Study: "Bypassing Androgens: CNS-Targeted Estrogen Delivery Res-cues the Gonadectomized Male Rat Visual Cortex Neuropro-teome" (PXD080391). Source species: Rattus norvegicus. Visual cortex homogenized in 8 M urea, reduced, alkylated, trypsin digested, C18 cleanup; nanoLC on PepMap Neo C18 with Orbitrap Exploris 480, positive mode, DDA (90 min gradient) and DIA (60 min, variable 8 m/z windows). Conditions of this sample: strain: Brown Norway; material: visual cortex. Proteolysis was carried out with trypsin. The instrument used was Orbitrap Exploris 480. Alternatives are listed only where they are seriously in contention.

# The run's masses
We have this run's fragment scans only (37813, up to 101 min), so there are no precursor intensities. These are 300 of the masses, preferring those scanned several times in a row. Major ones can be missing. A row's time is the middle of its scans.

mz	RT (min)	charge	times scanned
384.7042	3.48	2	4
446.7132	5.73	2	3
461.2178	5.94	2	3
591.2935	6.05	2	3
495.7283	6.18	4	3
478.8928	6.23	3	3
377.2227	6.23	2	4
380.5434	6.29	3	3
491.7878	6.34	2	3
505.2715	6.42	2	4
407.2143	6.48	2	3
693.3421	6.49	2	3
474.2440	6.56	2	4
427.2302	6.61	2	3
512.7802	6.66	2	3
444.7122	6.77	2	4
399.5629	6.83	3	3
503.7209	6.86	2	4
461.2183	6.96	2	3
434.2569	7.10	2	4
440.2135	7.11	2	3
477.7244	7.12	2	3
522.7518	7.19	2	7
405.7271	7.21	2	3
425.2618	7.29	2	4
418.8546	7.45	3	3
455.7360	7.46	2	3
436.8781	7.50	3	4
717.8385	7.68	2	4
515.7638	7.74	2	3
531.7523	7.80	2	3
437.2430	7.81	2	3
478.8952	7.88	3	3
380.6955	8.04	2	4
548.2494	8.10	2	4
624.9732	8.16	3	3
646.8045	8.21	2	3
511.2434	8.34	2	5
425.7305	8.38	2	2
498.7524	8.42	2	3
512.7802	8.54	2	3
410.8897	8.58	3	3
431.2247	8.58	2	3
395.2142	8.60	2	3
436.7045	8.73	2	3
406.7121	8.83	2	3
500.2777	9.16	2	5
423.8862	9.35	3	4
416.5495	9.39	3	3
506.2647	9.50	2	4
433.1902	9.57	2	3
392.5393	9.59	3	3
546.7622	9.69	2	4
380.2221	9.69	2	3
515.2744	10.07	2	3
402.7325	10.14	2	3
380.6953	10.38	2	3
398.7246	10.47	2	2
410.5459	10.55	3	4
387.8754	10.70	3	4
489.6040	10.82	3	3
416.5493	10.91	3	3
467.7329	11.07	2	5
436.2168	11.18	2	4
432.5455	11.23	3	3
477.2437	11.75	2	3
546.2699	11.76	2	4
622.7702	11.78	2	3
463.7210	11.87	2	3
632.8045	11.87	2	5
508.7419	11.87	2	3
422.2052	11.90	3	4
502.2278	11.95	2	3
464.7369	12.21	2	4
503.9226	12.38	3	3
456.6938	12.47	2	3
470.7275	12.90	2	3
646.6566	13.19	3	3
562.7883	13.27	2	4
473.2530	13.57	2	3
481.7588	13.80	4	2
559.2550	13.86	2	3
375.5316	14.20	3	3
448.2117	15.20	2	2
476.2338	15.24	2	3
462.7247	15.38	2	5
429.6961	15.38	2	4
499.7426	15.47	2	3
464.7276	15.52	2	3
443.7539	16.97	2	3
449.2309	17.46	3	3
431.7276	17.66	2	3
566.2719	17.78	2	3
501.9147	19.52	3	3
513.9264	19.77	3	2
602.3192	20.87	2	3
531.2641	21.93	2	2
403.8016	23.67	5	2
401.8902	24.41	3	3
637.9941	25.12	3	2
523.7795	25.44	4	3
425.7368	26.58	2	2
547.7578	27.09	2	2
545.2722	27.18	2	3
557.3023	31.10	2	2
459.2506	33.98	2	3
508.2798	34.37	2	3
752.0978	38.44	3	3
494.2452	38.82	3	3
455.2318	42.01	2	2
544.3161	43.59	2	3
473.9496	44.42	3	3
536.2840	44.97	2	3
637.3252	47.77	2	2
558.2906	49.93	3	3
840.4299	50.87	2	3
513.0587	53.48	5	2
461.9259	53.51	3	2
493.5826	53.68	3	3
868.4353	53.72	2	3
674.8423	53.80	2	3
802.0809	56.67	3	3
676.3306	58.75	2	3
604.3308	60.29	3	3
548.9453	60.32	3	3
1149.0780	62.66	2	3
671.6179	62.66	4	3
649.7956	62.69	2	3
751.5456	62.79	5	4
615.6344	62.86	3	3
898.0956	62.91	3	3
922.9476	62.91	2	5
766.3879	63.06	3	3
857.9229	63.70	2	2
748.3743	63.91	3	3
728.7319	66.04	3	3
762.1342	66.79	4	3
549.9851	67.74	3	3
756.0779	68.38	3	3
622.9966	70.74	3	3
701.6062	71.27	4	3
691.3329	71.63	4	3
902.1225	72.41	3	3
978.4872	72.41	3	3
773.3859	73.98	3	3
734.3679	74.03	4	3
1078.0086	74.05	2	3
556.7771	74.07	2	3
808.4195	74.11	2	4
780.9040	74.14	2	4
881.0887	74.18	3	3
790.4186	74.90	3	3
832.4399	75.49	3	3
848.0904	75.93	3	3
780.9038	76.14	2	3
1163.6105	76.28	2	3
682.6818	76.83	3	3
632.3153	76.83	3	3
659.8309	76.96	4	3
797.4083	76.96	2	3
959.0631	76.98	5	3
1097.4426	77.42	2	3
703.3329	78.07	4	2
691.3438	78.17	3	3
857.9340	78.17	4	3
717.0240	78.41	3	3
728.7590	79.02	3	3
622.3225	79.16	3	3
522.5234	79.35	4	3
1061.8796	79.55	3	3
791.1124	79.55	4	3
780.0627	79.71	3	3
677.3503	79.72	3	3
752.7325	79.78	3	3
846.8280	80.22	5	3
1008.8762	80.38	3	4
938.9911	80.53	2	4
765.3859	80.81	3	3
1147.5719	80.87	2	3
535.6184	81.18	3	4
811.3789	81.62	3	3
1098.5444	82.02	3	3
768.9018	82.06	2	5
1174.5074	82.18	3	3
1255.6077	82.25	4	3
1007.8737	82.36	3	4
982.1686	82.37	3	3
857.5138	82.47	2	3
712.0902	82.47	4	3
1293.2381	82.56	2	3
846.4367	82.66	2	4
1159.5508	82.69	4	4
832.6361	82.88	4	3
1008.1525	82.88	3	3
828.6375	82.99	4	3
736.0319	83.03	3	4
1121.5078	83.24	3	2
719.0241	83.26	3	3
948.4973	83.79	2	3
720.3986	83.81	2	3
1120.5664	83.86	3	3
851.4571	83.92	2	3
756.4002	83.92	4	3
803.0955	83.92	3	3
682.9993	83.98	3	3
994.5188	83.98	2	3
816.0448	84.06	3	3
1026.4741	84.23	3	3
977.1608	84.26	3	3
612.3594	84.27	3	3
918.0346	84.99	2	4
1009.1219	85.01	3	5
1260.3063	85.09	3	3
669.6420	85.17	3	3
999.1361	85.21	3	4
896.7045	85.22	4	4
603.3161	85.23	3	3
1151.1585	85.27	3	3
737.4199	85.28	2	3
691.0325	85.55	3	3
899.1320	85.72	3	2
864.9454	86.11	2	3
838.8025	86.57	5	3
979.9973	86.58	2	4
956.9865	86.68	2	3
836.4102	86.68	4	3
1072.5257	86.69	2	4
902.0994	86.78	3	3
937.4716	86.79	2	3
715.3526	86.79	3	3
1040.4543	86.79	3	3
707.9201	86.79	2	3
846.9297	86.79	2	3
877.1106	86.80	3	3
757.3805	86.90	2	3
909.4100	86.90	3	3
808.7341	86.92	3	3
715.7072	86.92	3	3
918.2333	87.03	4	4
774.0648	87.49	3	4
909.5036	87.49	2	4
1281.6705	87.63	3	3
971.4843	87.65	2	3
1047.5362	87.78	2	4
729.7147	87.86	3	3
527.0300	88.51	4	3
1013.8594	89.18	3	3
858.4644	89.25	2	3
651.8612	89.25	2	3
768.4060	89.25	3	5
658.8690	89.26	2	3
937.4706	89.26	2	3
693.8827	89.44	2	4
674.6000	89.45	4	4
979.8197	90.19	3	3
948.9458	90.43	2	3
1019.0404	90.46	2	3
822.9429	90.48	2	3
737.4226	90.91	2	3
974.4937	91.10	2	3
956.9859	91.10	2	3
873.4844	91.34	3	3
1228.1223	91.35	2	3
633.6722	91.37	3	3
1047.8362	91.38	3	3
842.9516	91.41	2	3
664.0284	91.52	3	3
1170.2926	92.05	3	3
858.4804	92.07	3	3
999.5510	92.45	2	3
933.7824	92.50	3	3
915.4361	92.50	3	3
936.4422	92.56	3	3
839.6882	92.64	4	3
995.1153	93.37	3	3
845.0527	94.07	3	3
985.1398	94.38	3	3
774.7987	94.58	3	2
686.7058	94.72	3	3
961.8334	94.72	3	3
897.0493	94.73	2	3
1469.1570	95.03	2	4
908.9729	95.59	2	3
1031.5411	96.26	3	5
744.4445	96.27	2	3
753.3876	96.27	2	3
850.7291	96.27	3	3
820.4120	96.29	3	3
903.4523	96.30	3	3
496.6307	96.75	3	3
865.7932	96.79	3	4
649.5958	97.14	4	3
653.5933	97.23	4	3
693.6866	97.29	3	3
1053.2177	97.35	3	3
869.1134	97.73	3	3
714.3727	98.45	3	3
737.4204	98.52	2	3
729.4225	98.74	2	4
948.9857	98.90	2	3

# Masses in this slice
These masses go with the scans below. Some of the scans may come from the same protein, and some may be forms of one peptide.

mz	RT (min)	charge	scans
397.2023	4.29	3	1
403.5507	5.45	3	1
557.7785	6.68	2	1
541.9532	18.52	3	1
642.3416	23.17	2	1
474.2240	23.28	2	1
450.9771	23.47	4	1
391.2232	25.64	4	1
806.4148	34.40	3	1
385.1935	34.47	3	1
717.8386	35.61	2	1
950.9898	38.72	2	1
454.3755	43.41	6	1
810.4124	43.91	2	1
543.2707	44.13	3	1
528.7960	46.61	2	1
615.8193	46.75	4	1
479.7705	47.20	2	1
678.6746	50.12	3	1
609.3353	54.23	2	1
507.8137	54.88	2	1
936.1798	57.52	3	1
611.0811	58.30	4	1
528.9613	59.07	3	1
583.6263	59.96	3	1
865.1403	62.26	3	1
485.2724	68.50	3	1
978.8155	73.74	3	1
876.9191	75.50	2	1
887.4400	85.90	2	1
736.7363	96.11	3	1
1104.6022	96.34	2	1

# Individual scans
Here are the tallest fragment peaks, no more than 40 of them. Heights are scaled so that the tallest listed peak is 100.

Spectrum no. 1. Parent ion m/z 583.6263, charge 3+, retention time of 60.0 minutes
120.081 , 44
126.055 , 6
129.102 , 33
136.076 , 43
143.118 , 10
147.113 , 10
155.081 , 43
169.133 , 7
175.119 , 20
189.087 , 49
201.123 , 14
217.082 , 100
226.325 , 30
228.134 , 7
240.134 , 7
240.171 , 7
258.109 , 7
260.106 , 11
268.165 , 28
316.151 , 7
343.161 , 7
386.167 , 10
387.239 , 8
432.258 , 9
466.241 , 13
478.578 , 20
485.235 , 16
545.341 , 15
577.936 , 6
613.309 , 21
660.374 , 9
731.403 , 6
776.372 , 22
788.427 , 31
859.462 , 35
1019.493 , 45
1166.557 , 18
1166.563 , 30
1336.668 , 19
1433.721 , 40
Peak assignments: 175.119 (y1), 432.258 (y3), 545.341 (y4), 660.374 (y5), 731.403 (y6), 788.427 (y7), 859.462 (y8), 1019.493 (y9), 1166.563 (y10), 1336.668 (y12), 1433.721 (y13), 478.578 (y13 3+), 217.082 (b2), 316.151 (b3), 189.087 (a2), 155.081 (int PG), 268.165 (int PGI), 120.081 (imm(F))
Leading candidate: SEVPGIFC(cam)AGADLKER
Reliability: firm

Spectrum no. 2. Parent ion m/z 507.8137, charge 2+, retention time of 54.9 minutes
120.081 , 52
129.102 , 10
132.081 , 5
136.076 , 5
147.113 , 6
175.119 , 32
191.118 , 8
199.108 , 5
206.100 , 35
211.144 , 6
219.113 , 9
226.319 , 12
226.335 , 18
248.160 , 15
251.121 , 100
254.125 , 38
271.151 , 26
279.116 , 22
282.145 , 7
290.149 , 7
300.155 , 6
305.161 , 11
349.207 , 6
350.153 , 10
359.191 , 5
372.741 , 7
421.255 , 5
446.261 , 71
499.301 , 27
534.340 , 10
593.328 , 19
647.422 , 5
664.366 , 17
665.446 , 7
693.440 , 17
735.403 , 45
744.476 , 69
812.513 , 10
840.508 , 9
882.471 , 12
Peak assignments: 175.119 (y1), 421.255 (y3), 693.440 (b6), 840.508 (b7), 305.161 (y2-NH3), 665.446 (a6), 812.513 (a7), 499.301 (p-NH3 2+), 120.081 (imm(F))
Leading candidate: RPVLQVFR
Reliability: good
Further peaks fit a co-eluting peptide: MFAAFPTTK/2 at m/z 507.26, with 147.113 (y1), 248.160 (y2), 279.116 (b2), 349.207 (y3), 350.153 (b3), 446.261 (y4), 593.328 (y5), 664.366 (y6), 735.403 (y7), 882.471 (y8)

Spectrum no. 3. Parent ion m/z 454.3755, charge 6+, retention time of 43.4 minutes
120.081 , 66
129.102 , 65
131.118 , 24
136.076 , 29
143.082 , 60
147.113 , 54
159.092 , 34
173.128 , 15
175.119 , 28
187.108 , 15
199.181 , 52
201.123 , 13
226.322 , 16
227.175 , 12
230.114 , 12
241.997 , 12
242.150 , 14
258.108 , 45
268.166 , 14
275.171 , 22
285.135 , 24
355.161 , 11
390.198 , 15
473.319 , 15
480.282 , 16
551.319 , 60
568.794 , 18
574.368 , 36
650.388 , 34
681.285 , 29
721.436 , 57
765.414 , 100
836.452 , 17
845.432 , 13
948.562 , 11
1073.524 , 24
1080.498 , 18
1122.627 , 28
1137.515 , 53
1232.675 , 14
Peak assignments: 147.113 (y1), 275.171 (y3), 390.198 (y4), 1137.515 (y11), 129.102 (y1-H2O), 201.123 (y2-NH3), 1080.498 (b8-NH3), 120.081 (imm(F)), 159.092 (imm(W))
Leading candidate: LTQFHFHWGNSNDHGSEHTVDGAK
Reliability: tentative

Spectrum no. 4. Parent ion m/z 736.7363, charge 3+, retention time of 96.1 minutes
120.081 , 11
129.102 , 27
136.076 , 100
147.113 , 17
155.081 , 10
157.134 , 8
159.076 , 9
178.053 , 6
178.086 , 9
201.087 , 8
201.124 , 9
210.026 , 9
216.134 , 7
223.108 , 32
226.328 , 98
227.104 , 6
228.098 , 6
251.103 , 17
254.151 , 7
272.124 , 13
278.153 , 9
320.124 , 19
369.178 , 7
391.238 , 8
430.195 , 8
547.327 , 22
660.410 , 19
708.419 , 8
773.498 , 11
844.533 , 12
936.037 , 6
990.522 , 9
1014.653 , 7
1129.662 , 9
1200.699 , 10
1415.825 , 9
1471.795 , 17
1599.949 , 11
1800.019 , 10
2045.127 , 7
Peak assignments: 147.113 (y1), 278.153 (y2), 391.238 (y3), 547.327 (y5), 660.410 (y6), 773.498 (y7), 844.533 (y8), 1129.662 (y11), 1200.699 (y12), 1415.825 (y14), 708.419 (y14 2+), 1599.949 (y16), 1800.019 (y18), 936.037 (y19 2+), 2045.127 (y21), 251.103 (b2), 129.102 (y1-H2O), 320.124 (b3-H2O), 223.108 (a2), 159.076 (int SA), 201.087 (int AE), 201.124 (int IS), 216.134 (int SK), 272.124 (int AAE), 136.076 (imm(Y))
Leading candidate: YSSAAEAISKADGLAIIGVLMK
Reliability: firm

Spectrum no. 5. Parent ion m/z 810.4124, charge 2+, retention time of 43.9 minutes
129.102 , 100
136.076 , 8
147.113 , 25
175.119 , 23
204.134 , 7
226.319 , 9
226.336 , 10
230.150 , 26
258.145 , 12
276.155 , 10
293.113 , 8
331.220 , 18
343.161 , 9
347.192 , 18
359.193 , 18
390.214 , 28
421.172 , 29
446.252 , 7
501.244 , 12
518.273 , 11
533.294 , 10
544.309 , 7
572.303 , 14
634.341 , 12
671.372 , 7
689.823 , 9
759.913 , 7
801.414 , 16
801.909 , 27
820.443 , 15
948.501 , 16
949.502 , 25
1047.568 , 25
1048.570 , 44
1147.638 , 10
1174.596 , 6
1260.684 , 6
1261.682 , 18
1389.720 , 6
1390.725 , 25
Peak assignments: 175.119 (y1), 331.220 (y2), 689.823 (y11 2+), 801.414 (p-H2O 2+), 136.076 (imm(Y)), 801.909 (p-H2O 2+ M+1)
Leading candidate: KLFYSTFATDDRR
Reliability: good
Further peaks fit a co-eluting peptide: TKENVVQSVTSVAEK/2 at m/z 809.94, with 147.113 (y1), 230.150 (b2), 276.155 (y2), 347.192 (y3), 359.193 (b3), 533.294 (y5), 572.303 (b5), 634.341 (y6), 671.372 (b6), 820.443 (y8), 948.501 (y9), 1047.568 (y10), 1260.684 (y12), 1389.720 (y13)

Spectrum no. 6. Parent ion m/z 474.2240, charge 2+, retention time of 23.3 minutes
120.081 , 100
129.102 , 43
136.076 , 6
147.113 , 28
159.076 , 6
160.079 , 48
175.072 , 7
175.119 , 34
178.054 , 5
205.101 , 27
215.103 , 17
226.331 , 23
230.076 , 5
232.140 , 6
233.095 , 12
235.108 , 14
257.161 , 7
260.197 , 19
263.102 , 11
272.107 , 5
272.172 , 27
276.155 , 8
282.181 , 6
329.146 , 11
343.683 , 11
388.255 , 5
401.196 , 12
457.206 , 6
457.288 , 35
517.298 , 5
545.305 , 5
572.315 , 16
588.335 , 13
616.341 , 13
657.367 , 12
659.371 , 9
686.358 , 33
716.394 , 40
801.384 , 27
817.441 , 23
Peak assignments: 175.119 (y1), 545.305 (y4), 616.341 (y5), 175.072 (a2)
Leading candidate: DSEAELQR
Reliability: good

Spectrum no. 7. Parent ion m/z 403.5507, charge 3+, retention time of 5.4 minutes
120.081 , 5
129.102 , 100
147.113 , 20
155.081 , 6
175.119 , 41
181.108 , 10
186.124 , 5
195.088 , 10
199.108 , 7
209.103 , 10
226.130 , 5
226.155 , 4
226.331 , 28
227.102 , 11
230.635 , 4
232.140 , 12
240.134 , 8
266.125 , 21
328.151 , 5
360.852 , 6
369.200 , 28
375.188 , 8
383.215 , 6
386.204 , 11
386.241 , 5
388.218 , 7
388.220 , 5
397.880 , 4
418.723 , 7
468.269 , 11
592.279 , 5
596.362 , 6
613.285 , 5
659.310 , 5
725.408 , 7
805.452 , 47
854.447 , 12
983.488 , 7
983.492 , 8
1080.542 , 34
Peak assignments: 175.119 (y1), 232.140 (y2), 369.200 (y3), 468.269 (y4), 596.362 (y5), 725.408 (y6), 854.447 (y7), 983.492 (y8), 1080.542 (y9), 360.852 (y9 3+), 226.155 (b2), 613.285 (b5), 418.723 (y7-H2O 2+), 397.880 (p-NH3 3+)
Leading candidate: KPEEEKVHGR
Reliability: firm

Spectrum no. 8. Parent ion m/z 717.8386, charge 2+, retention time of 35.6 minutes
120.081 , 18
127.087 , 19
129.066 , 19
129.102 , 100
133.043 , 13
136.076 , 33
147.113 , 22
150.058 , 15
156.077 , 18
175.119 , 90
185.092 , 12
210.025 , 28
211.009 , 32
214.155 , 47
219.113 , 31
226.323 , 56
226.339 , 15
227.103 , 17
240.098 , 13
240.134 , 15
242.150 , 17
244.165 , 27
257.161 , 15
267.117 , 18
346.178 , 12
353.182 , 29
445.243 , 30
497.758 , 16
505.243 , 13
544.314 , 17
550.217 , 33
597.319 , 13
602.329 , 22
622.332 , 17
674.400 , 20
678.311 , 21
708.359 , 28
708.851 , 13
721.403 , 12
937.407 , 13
Peak assignments: 150.058 (y1), 550.217 (y5), 678.311 (y6), 937.407 (y8), 242.150 (b2), 353.182 (b3-NH3), 214.155 (a2)
Leading candidate: QIQQMQKPESSM
Reliability: good

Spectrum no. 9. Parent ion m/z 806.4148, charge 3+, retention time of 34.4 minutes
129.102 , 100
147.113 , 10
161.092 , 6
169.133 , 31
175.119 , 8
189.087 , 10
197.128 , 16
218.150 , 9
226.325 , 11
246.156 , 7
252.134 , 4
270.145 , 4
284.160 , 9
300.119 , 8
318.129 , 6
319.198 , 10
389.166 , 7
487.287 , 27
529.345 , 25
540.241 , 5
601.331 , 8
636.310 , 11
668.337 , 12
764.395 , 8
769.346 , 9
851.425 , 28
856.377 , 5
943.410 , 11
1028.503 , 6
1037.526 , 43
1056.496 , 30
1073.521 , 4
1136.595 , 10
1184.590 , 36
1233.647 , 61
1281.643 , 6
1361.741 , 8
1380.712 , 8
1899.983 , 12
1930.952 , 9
Peak assignments: 147.113 (y1), 218.150 (y2), 319.198 (y3), 487.287 (y5), 601.331 (y6), 764.395 (y7), 851.425 (y8), 1037.526 (y10), 1136.595 (y11), 1233.647 (y12), 1361.741 (y13), 189.087 (b2), 318.129 (b3), 389.166 (b4), 769.346 (b7), 856.377 (b8), 943.410 (b9), 1056.496 (b10), 1184.590 (b11), 1281.643 (b12), 1380.712 (b13), 1930.952 (b18), 129.102 (y1-H2O), 300.119 (b3-H2O), 636.310 (b6-H2O), 161.092 (a2), 1028.503 (a10), 169.133 (int PV-CO), 197.128 (int PV), 252.134 (int PAT-H2O), 270.145 (int PAT), 284.160 (int PVS)
Leading candidate: TSEAKHDSSLKPVSVSYNPATAK
Reliability: firm

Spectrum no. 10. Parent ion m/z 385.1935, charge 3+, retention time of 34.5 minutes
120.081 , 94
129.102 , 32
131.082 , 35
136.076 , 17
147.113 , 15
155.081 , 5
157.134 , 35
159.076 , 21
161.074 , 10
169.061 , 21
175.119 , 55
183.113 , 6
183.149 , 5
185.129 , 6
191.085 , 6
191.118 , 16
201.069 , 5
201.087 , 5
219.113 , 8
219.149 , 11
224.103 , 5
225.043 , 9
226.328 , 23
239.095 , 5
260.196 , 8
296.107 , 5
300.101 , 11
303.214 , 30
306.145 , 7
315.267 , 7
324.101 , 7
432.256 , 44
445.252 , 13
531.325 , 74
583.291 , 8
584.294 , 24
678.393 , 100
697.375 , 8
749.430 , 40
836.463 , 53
Peak assignments: 175.119 (y1), 303.214 (y2), 432.256 (y3), 531.325 (y4), 678.393 (y5), 749.430 (y6), 836.463 (y7), 169.061 (b2-H2O), 300.101 (b3-H2O), 159.076 (a2), 191.118 (int AF-CO), 219.113 (int AF), 306.145 (int SAF), 120.081 (imm(F))
Leading candidate: EGMSAFVEKR
Reliability: firm

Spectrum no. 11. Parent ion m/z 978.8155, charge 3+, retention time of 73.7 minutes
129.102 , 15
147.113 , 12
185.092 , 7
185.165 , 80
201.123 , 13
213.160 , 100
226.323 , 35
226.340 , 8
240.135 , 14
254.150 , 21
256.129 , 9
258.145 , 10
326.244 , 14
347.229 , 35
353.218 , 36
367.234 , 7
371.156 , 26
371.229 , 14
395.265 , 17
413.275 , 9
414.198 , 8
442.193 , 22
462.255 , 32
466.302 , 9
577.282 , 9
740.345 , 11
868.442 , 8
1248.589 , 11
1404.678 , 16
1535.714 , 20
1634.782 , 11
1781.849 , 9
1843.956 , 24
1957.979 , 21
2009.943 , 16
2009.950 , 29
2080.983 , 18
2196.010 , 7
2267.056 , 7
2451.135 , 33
Peak assignments: nothing assigned
Leading candidate: unknown

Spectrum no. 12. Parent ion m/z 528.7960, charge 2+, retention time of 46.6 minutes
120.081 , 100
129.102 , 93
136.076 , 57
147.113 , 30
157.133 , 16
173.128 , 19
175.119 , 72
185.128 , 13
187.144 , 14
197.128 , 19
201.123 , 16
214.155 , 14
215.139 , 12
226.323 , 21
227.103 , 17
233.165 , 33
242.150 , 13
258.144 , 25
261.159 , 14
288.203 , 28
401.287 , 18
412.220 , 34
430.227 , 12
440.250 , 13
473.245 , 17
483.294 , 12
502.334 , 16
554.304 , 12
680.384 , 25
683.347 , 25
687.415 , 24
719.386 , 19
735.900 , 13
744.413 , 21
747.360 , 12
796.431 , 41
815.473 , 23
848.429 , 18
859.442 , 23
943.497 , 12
Peak assignments: 175.119 (y1), 288.203 (y2), 554.304 (y4), 683.347 (y5), 796.431 (y6), 943.497 (y7), 261.159 (b2), 233.165 (a2), 120.081 (imm(F))
Leading candidate: LFLEEHIR
Reliability: firm

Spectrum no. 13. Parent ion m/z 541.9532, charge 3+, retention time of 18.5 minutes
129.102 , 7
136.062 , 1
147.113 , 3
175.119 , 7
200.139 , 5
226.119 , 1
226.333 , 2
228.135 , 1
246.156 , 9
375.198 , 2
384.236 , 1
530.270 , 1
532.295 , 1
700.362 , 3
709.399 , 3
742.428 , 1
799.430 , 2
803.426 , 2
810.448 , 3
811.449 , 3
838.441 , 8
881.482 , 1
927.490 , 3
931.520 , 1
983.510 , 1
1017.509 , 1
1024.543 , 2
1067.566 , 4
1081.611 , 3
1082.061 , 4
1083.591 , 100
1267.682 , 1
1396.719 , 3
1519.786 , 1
Peak assignments: 175.119 (y1), 803.426 (y6), 931.520 (y7), 1267.682 (y10), 1396.719 (y11), 228.135 (b2), 200.139 (a2)
Leading candidate: NLEAQHKELEEKR
Reliability: good
Further peaks fit a co-eluting peptide: RQVPVEEAR/2 at m/z 542.30, with 246.156 (y2), 375.198 (y3), 384.236 (b3), 700.362 (y6), 709.399 (b6), 799.430 (y7), 838.441 (b7), 927.490 (y8)

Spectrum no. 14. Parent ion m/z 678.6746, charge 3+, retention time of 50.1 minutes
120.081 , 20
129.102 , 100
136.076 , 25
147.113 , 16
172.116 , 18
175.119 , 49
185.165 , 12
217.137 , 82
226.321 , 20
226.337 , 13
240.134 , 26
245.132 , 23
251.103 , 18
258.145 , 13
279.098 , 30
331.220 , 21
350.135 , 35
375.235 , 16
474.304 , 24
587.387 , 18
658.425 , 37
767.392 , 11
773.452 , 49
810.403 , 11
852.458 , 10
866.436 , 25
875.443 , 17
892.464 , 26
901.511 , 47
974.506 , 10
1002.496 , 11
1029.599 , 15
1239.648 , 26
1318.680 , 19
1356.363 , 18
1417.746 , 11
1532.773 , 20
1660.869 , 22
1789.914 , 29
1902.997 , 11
Peak assignments: nothing assigned
Leading candidate: no confident match

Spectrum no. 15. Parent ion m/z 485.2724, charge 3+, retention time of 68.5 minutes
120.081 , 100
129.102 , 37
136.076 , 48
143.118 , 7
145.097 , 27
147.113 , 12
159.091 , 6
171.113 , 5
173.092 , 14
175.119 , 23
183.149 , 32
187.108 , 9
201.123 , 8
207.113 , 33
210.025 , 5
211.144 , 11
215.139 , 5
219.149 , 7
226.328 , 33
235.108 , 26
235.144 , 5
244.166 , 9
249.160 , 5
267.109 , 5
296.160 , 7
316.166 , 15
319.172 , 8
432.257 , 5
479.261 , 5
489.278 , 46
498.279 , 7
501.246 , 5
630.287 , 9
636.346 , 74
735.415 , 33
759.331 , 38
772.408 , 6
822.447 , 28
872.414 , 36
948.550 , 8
Peak assignments: 147.113 (y1), 948.550 (y8), 173.092 (b2), 129.102 (y1-H2O), 145.097 (a2), 479.261 (p-H2O 3+), 120.081 (imm(F)), 136.076 (imm(Y))
Leading candidate: TAAYVNAIEKVFK
Reliability: good

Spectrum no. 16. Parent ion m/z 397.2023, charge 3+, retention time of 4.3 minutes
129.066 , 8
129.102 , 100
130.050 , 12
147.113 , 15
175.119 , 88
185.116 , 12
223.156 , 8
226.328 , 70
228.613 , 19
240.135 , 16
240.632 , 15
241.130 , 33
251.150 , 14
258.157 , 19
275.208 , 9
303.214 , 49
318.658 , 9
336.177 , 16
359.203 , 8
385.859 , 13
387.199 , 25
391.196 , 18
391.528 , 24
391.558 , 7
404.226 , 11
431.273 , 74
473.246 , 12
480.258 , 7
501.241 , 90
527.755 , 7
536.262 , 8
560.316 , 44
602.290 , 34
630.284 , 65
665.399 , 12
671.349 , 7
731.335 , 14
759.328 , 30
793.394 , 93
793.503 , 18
Peak assignments: 175.119 (y1), 303.214 (y2), 431.273 (y3), 560.316 (y4), 258.157 (b2), 387.199 (b3), 501.241 (b4), 630.284 (b5), 759.328 (b6), 671.349 (y5-H2O), 336.177 (y5-H2O 2+), 536.262 (y8-NH3 2+), 241.130 (b2-NH3), 359.203 (a3), 473.246 (a4), 602.290 (a5), 731.335 (a6), 391.196 (p-H2O 3+), 391.528 (p-NH3 3+)
Leading candidate: TRENEEQKR
Reliability: firm

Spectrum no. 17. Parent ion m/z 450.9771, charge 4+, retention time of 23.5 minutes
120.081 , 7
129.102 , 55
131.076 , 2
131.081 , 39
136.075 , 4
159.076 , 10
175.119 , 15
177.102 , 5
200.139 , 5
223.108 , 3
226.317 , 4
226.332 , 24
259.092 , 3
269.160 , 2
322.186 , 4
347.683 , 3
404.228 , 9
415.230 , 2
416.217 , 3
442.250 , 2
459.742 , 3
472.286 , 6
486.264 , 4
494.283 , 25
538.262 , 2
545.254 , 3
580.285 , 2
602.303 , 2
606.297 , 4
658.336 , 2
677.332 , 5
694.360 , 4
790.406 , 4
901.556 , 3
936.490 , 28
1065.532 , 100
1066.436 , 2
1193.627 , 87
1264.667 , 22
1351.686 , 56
Peak assignments: 131.081 (y2 2+), 790.406 (y7), 415.230 (b4), 486.264 (b5), 129.102 (y1-H2O), 269.160 (b3-H2O), 120.081 (imm(F)), 136.075 (imm(Y))
Leading candidate: KTGQAAGFSYTDANKNK
Reliability: good
Further peaks fit a co-eluting peptide: SAKEEIAEYRR/3 at m/z 451.24, with 159.076 (b2), 175.119 (y1), 416.217 (b4), 494.283 (y3), 545.254 (b5), 658.336 (b6), 694.360 (y5), 936.490 (y7), 1065.532 (y8), 1193.627 (y9), 1264.667 (y10)

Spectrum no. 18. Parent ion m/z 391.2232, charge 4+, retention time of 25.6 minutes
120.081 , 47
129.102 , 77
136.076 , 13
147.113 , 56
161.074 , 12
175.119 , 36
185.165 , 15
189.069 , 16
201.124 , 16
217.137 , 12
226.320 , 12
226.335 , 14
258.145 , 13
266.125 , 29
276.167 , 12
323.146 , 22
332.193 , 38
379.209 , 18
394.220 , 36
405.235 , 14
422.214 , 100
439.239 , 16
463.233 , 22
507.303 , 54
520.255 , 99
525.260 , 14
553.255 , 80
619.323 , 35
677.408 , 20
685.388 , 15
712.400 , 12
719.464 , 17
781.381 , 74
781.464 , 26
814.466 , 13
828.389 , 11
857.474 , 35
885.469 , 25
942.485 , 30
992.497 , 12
Peak assignments: 147.113 (y1), 507.303 (y4), 677.408 (y6), 814.466 (y7), 885.469 (b8), 942.485 (b9), 129.102 (y1-H2O), 463.233 (b9-NH3 2+), 857.474 (a8), 422.214 (int NLHG), 120.081 (imm(F))
Leading candidate: HKTGPNLHGLFGRK
Reliability: good

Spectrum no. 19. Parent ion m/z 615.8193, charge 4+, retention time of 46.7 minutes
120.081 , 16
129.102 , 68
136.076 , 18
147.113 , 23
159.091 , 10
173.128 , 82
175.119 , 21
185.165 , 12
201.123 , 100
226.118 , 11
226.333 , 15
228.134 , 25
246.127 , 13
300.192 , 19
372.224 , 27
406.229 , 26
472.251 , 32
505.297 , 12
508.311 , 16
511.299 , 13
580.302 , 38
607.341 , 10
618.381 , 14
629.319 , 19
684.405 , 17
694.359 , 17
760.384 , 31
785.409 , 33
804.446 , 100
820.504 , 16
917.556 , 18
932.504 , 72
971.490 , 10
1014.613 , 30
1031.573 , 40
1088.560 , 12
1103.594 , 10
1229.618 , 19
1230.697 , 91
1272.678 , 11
Peak assignments: 147.113 (y1), 372.224 (y3), 684.405 (y6), 1088.560 (b11), 580.302 (b12 2+), 1272.678 (b13), 694.359 (b14 2+), 129.102 (y1-H2O)
Leading candidate: GARPGLGLHDNAIDSGSSAAQLPQK
Reliability: good
Further peaks fit a co-eluting peptide: SLVQGELVTASK/2 at m/z 616.34, with 201.123 (b2), 300.192 (b3), 406.229 (y4), 505.297 (y5), 618.381 (y6), 804.446 (y8), 932.504 (y9), 1031.573 (y10)

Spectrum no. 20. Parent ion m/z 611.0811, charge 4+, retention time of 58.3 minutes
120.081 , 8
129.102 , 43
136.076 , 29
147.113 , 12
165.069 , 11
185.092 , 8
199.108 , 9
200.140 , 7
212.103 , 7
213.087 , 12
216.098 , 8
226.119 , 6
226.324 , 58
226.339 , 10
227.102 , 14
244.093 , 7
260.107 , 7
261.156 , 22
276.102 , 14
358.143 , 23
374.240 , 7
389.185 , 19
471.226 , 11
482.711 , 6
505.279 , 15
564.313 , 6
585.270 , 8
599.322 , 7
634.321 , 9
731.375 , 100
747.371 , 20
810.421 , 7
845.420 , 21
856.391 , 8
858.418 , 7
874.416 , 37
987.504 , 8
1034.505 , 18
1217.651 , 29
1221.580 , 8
Peak assignments: 564.313 (y4), 1217.651 (y10), 200.140 (b2), 120.081 (imm(F))
Leading candidate: AKIIAEGANGPTTPEADKIFLER
Reliability: tentative
Further peaks fit a co-eluting peptide: M(ox)QLKPMEINPEMLNK/3 at m/z 611.31, with 147.113 (y1), 261.156 (y2), 276.102 (b2), 374.240 (y3), 389.185 (b3), 505.279 (y4), 634.321 (y5), 731.375 (y6), 845.420 (y7), 874.416 (b7), 987.504 (b8)

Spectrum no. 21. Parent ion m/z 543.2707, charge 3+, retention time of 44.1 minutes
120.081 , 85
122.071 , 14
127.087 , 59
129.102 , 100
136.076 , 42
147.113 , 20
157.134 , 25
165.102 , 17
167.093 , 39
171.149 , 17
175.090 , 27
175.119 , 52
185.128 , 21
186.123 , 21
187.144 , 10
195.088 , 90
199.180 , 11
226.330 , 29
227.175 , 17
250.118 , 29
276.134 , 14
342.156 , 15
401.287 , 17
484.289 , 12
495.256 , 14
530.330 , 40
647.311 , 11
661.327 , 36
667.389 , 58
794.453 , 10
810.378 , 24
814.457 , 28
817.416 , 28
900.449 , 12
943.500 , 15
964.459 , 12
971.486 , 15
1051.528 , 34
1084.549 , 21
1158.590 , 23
Peak assignments: 175.119 (y1), 401.287 (y3), 530.330 (y4), 667.389 (y5), 814.457 (y6), 943.500 (y7), 1158.590 (y9), 195.088 (b2), 342.156 (b3), 167.093 (a2), 120.081 (imm(F))
Leading candidate: GHFQNTEFHELIR
Reliability: firm

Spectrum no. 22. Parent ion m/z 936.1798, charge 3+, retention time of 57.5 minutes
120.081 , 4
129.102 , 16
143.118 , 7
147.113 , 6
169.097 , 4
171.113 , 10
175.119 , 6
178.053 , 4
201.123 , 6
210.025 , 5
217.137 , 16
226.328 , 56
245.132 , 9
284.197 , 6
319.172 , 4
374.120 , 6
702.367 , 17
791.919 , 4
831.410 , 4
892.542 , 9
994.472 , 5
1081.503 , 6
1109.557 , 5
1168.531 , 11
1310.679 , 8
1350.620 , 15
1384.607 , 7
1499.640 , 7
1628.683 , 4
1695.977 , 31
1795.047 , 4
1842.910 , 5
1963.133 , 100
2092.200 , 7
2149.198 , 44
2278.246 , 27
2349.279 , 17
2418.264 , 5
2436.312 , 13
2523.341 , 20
Peak assignments: 175.119 (y1), 892.542 (y8), 1695.977 (y15), 1795.047 (y16), 1963.133 (y18), 2149.198 (y20), 2278.246 (y21), 2349.279 (y22), 2436.312 (y23), 2523.341 (y24), 171.113 (b2), 284.197 (b3), 143.118 (a2), 169.097 (int PA), 201.123 (int LS)
Leading candidate: GLLSSAEGEPAVPVLSNHRPPQPLKGR
Reliability: good

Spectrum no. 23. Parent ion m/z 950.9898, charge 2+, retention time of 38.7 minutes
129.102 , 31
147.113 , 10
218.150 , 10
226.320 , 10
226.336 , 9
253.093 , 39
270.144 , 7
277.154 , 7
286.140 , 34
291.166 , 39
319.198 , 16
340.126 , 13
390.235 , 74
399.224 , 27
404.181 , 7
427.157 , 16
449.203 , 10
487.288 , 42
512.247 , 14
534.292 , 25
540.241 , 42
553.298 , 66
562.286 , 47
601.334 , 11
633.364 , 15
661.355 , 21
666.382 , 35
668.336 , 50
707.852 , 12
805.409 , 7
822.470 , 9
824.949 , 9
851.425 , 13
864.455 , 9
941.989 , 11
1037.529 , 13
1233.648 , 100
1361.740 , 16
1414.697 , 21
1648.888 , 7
Relative to scan 9, the neutral mass is about 516.26 Da lighter. Recurring here: scan 9's y2, y3, y5, y6, y8, y10, y12 and y13. Shifted by that mass: that scan's b7 to 253.093 (b2 here), b8 to 340.126 (b3 here), b9 to 427.157 (b4 here), b10 to 540.241 (b5 here), b11 to 668.336 (b6 here).
Peak assignments: 147.113 (y1), 218.150 (y2), 319.198 (y3), 390.235 (y4), 487.288 (y5), 601.334 (y6), 851.425 (y8), 1037.529 (y10), 1233.648 (y12), 1361.740 (y13), 1648.888 (y16), 824.949 (y16 2+), 253.093 (b2), 340.126 (b3), 427.157 (b4), 540.241 (b5), 668.336 (b6), 864.455 (b8), 1414.697 (b13), 707.852 (b13 2+), 129.102 (y1-H2O), 512.247 (a5), 941.989 (p-H2O 2+), 270.144 (int PAT)
Leading candidate: HDSSLKPVSVSYNPATAK
Reliability: firm

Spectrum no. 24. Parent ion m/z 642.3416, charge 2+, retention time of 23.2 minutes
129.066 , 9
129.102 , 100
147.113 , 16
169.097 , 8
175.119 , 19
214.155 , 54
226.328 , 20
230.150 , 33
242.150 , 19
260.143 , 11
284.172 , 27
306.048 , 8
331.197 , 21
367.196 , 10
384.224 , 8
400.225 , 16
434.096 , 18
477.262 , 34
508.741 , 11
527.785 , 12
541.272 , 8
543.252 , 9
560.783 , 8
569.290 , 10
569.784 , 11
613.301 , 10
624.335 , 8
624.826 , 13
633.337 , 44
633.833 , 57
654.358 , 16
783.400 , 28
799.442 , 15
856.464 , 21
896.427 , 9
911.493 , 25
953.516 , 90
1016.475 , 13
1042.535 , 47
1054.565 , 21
Peak assignments: 147.113 (y1), 284.172 (y2), 541.272 (y4), 654.358 (y5), 783.400 (y6), 911.493 (y7), 1042.535 (y8), 242.150 (b2), 569.290 (b9 2+), 129.102 (y1-H2O), 613.301 (b5-NH3), 214.155 (a2), 633.337 (p-H2O 2+), 633.833 (p-NH3 2+), 260.143 (int MK)
Leading candidate: QIMKEIQEHK
Reliability: firm
Further peaks fit a co-eluting peptide: TKTPGPGAQSALR/2 at m/z 642.36, with 175.119 (y1), 230.150 (b2), 331.197 (b3), 799.442 (y8), 856.464 (y9), 953.516 (y10), 1054.565 (y11)

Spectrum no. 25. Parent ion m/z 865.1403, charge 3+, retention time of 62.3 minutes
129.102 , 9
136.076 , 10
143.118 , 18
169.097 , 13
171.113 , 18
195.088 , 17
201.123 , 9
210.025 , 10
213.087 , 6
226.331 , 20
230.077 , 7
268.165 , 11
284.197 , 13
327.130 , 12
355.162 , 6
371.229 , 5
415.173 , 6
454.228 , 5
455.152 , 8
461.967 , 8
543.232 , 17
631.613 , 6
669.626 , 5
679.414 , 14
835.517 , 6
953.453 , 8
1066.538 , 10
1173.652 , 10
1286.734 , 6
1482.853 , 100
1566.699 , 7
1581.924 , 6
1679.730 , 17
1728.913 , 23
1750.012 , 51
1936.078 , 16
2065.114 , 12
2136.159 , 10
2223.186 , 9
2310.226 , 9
Compared with scan 22, this peptide measures about 213.12 Da lighter. Shared peaks include scan 22's b2 and b3. Shifted by that mass: scan 22's y8 to 679.414 (y6 here), y15 to 1482.853 (y13 here), y16 to 1581.924 (y14 here), y18 to 1750.012 (y16 here), y20 to 1936.078 (y18 here).
Peak assignments: 679.414 (y6), 835.517 (y7), 1173.652 (y10), 1286.734 (y11), 1482.853 (y13), 1581.924 (y14), 1750.012 (y16), 1936.078 (y18), 2065.114 (y19), 2136.159 (y20), 2223.186 (y21), 2310.226 (y22), 171.113 (b2), 284.197 (b3), 371.229 (b4), 129.102 (y1-H2O), 143.118 (a2), 169.097 (int PA), 201.123 (int LS), 268.165 (int PAV), 355.162 (int GEPA)
Leading candidate: GLLSSAEGEPAVPVLSNHRPPQPLK
Reliability: firm

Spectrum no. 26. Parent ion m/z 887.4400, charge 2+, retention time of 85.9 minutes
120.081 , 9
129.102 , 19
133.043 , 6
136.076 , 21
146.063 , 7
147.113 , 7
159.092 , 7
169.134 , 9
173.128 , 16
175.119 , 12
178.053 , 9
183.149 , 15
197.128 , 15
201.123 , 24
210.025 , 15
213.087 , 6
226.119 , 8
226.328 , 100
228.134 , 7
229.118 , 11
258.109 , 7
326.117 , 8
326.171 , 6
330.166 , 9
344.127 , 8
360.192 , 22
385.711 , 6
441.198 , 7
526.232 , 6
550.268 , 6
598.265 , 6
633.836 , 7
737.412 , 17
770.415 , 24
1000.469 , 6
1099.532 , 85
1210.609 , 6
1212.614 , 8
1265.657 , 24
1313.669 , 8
Peak assignments: 175.119 (y1), 1099.532 (y8), 550.268 (y8 2+), 1212.614 (y9), 1313.669 (y10), 201.123 (b2), 330.166 (b3), 173.128 (a2), 120.081 (imm(F)), 136.076 (imm(Y))
Leading candidate: SIEMTIPQFQNFYR
Reliability: good

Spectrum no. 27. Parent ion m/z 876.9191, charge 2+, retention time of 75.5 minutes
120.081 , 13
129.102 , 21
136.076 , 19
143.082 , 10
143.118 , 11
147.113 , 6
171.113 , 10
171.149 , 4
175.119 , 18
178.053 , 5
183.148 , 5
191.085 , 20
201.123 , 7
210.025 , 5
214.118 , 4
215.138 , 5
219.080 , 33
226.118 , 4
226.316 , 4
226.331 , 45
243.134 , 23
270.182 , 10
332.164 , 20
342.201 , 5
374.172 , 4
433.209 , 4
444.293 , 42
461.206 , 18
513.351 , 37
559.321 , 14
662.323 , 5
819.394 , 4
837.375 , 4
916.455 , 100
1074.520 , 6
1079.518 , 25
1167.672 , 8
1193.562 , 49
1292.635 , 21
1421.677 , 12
Peak assignments: nothing assigned
Leading candidate: none found

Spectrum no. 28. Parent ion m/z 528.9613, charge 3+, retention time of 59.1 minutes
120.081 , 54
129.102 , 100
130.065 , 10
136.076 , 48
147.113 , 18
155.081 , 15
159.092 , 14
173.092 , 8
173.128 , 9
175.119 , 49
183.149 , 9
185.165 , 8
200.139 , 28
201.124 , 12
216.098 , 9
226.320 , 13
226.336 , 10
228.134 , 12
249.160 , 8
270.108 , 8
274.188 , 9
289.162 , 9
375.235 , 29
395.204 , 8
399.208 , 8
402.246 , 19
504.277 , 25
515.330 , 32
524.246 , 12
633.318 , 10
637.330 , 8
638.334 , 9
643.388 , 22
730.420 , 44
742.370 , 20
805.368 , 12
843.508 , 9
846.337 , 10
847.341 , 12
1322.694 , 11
Peak assignments: 175.119 (y1), 289.162 (y2), 402.246 (y3), 515.330 (y4), 643.388 (y5), 730.420 (y6), 843.508 (y7), 742.370 (b7)
Leading candidate: IKDAEGQISQLLNR
Reliability: firm
Further peaks fit a co-eluting peptide: NLKPIKPMQFLGDEETVR/4 at m/z 529.54, with 228.134 (b2), 274.188 (y2), 375.235 (y3), 504.277 (y4), 633.318 (y5), 805.368 (y7)

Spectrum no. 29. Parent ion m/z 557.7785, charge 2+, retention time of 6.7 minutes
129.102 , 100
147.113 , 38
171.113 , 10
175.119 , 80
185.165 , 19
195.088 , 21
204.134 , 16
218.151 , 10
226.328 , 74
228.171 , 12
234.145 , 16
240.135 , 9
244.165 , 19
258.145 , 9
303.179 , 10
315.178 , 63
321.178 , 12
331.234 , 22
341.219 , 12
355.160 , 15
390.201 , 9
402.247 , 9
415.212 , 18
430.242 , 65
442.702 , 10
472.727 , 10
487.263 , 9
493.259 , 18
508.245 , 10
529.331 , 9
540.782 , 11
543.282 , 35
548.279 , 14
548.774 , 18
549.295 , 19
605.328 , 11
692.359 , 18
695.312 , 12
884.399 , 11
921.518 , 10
Peak assignments: 147.113 (y1), 234.145 (y2), 321.178 (y3), 605.328 (y6), 692.359 (y7), 415.212 (y8 2+), 472.727 (y9 2+), 508.245 (y10 2+), 171.113 (b2), 695.312 (b7), 129.102 (y1-H2O), 258.145 (a3), 548.774 (p-H2O 2+)
Leading candidate: VADHSGQVSSK
Reliability: firm

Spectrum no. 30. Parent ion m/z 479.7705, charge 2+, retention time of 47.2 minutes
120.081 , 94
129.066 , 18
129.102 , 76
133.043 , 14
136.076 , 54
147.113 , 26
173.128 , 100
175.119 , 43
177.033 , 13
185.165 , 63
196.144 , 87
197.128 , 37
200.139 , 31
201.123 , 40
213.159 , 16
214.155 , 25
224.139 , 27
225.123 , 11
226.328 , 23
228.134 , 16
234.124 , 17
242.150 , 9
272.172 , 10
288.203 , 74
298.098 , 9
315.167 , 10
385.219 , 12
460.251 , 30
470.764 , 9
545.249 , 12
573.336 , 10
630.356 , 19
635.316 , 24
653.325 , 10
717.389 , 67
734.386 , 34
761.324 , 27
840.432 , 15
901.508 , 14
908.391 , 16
Peak assignments: 175.119 (y1), 288.203 (y2), 460.251 (y4), 573.336 (y5), 630.356 (y6), 717.389 (y7), 242.150 (b2), 385.219 (y3-H2O), 224.139 (b2-H2O), 225.123 (b2-NH3), 653.325 (b7-H2O), 214.155 (a2), 470.764 (p-H2O 2+), 228.134 (int GLG), 315.167 (int SGLG)
Leading candidate: QLSGLGDLR
Reliability: firm

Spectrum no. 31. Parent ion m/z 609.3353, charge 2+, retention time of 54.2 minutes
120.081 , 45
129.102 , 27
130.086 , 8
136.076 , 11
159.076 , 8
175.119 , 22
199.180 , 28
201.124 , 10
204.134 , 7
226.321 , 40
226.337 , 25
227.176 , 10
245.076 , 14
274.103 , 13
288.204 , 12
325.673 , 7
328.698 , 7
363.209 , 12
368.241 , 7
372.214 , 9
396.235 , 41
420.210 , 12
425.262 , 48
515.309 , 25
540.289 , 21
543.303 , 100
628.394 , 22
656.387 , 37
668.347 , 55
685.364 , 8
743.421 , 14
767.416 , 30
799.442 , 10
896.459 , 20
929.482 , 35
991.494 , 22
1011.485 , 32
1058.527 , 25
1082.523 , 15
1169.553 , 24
Peak assignments: 204.134 (y2), 420.210 (y4), 991.494 (y9), 227.176 (b2), 129.102 (y1-H2O), 130.086 (y1-NH3), 199.180 (a2)
Leading candidate: ILSEELISEGK
Reliability: good

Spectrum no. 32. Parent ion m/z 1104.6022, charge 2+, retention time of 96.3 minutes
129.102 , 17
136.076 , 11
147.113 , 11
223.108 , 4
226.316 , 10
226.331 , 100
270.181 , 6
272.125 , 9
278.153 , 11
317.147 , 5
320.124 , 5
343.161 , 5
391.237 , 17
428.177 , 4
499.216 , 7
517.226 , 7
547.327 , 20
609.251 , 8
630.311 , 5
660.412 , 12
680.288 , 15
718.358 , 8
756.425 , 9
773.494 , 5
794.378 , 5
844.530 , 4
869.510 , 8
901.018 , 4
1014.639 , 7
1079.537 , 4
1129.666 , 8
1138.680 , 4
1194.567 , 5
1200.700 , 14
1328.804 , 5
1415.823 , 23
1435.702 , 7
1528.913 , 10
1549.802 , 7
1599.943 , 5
The same neutral mass as scan 4, at another charge and at about the same time. The peaks in common include that scan's y5, y6, y7, y8, y11, y12, y14 and y16.
Peak assignments: 147.113 (y1), 278.153 (y2), 391.237 (y3), 547.327 (y5), 660.412 (y6), 773.494 (y7), 844.530 (y8), 1014.639 (y10), 1129.666 (y11), 1200.700 (y12), 1328.804 (y13), 1415.823 (y14), 1528.913 (y15), 1599.943 (y16), 609.251 (b6), 680.288 (b7), 1079.537 (b11), 1194.567 (b12), 1435.702 (b15), 718.358 (b15 2+), 129.102 (y1-H2O), 320.124 (b3-H2O), 223.108 (a2), 270.181 (int IGV), 272.125 (int AAE), 317.147 (int SSAA), 343.161 (int AAEA), 136.076 (imm(Y))
Leading candidate: YSSAAEAISKADGLAIIGVLMK
Reliability: firm

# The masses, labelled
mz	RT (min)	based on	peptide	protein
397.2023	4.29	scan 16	TRENEEQKR	Glud1
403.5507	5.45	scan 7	KPEEEKVHGR	Fam81a
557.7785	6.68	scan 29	VADHSGQVSSK	Commd6
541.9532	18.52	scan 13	NLEAQHKELEEKR	Septin7
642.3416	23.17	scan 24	QIMKEIQEHK	a variant or close relative of Septin7
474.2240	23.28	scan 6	DSEAELQR	Septin7
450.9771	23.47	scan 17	KTGQAAGFSYTDANKNK	Cycs
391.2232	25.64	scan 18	HKTGPNLHGLFGRK	Cycs
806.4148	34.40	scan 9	TSEAKHDSSLKPVSVSYNPATAK	Ca1
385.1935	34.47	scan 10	EGMSAFVEKR	Echs1
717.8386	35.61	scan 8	QIQQMQKPESSM	Fam81a
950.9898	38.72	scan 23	HDSSLKPVSVSYNPATAK	Ca1
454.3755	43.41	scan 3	LTQFHFHWGNSNDHGSEHTVDGAK (uncertain)	Ca1, if the peptide is right
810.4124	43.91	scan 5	KLFYSTFATDDRR	Echs1
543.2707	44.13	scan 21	GHFQNTEFHELIR	Rbbp9
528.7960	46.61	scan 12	LFLEEHIR	Fam81a
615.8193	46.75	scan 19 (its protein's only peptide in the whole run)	GARPGLGLHDNAIDSGSSAAQLPQK	Sdc3 (rests on one peptide)
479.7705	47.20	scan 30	QLSGLGDLR	Fam81a
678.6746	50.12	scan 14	unassigned	-
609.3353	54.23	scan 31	ILSEELISEGK	Nudt5
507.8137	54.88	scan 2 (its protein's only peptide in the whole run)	RPVLQVFR	Ssbp1 (rests on one peptide)
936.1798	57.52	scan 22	GLLSSAEGEPAVPVLSNHRPPQPLKGR	Ca1
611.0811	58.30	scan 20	AKIIAEGANGPTTPEADKIFLER (uncertain)	Glud1, if the peptide is right
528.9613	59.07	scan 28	IKDAEGQISQLLNR	Fam81a
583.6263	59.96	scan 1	SEVPGIFC(cam)AGADLKER	Auh
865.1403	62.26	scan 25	GLLSSAEGEPAVPVLSNHRPPQPLK	Ca1
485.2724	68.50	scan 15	TAAYVNAIEKVFK	Glud1
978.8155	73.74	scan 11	unassigned	-
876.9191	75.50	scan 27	unassigned	-
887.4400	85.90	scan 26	SIEMTIPQFQNFYR	Commd6
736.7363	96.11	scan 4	YSSAAEAISKADGLAIIGVLMK	Ca1
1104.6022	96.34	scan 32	YSSAAEAISKADGLAIIGVLMK	Ca1

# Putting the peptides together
- Scans 4, 9, 22, 23, 25 and 32: 5 peptides of Carbonic anhydrase 1 (Ca1, B0BNN3). These scans cover residues 36-58, 129-150 and 229-255 of its 261 residues. Scan 3 may belong here too.
- Scans 5 and 10: 2 peptides of Enoyl-CoA hydratase, mitochondrial (Echs1, P14604). These scans cover residues 261-283 of its 290 residues.
- Scans 6, 13 and 24: 3 peptides of Septin-7 (Septin7, Q9WVC0) or of its close relatives.
- Scans 7, 8, 12, 28 and 30: 5 peptides of Protein FAM81A (Fam81a, D4A7T8). These scans cover residues 74-81, 122-130, 172-185, 293-302 and 353-364 of its 364 residues.
- Scans 15 and 16: 2 peptides of Glutamate dehydrogenase 1, mitochondrial (Glud1, P10860). These scans cover residues 91-99 and 536-548 of its 558 residues. Scan 20 may belong here too.
- Scans 17 and 18: 2 peptides of Cytochrome c, somatic (Cycs, P62898). These scans cover residues 27-56 of its 105 residues.
- Scans 26 and 29: 2 peptides of COMM domain-containing protein 6 (Commd6, D4A8E7). These scans cover residues 72-96 of its 108 residues.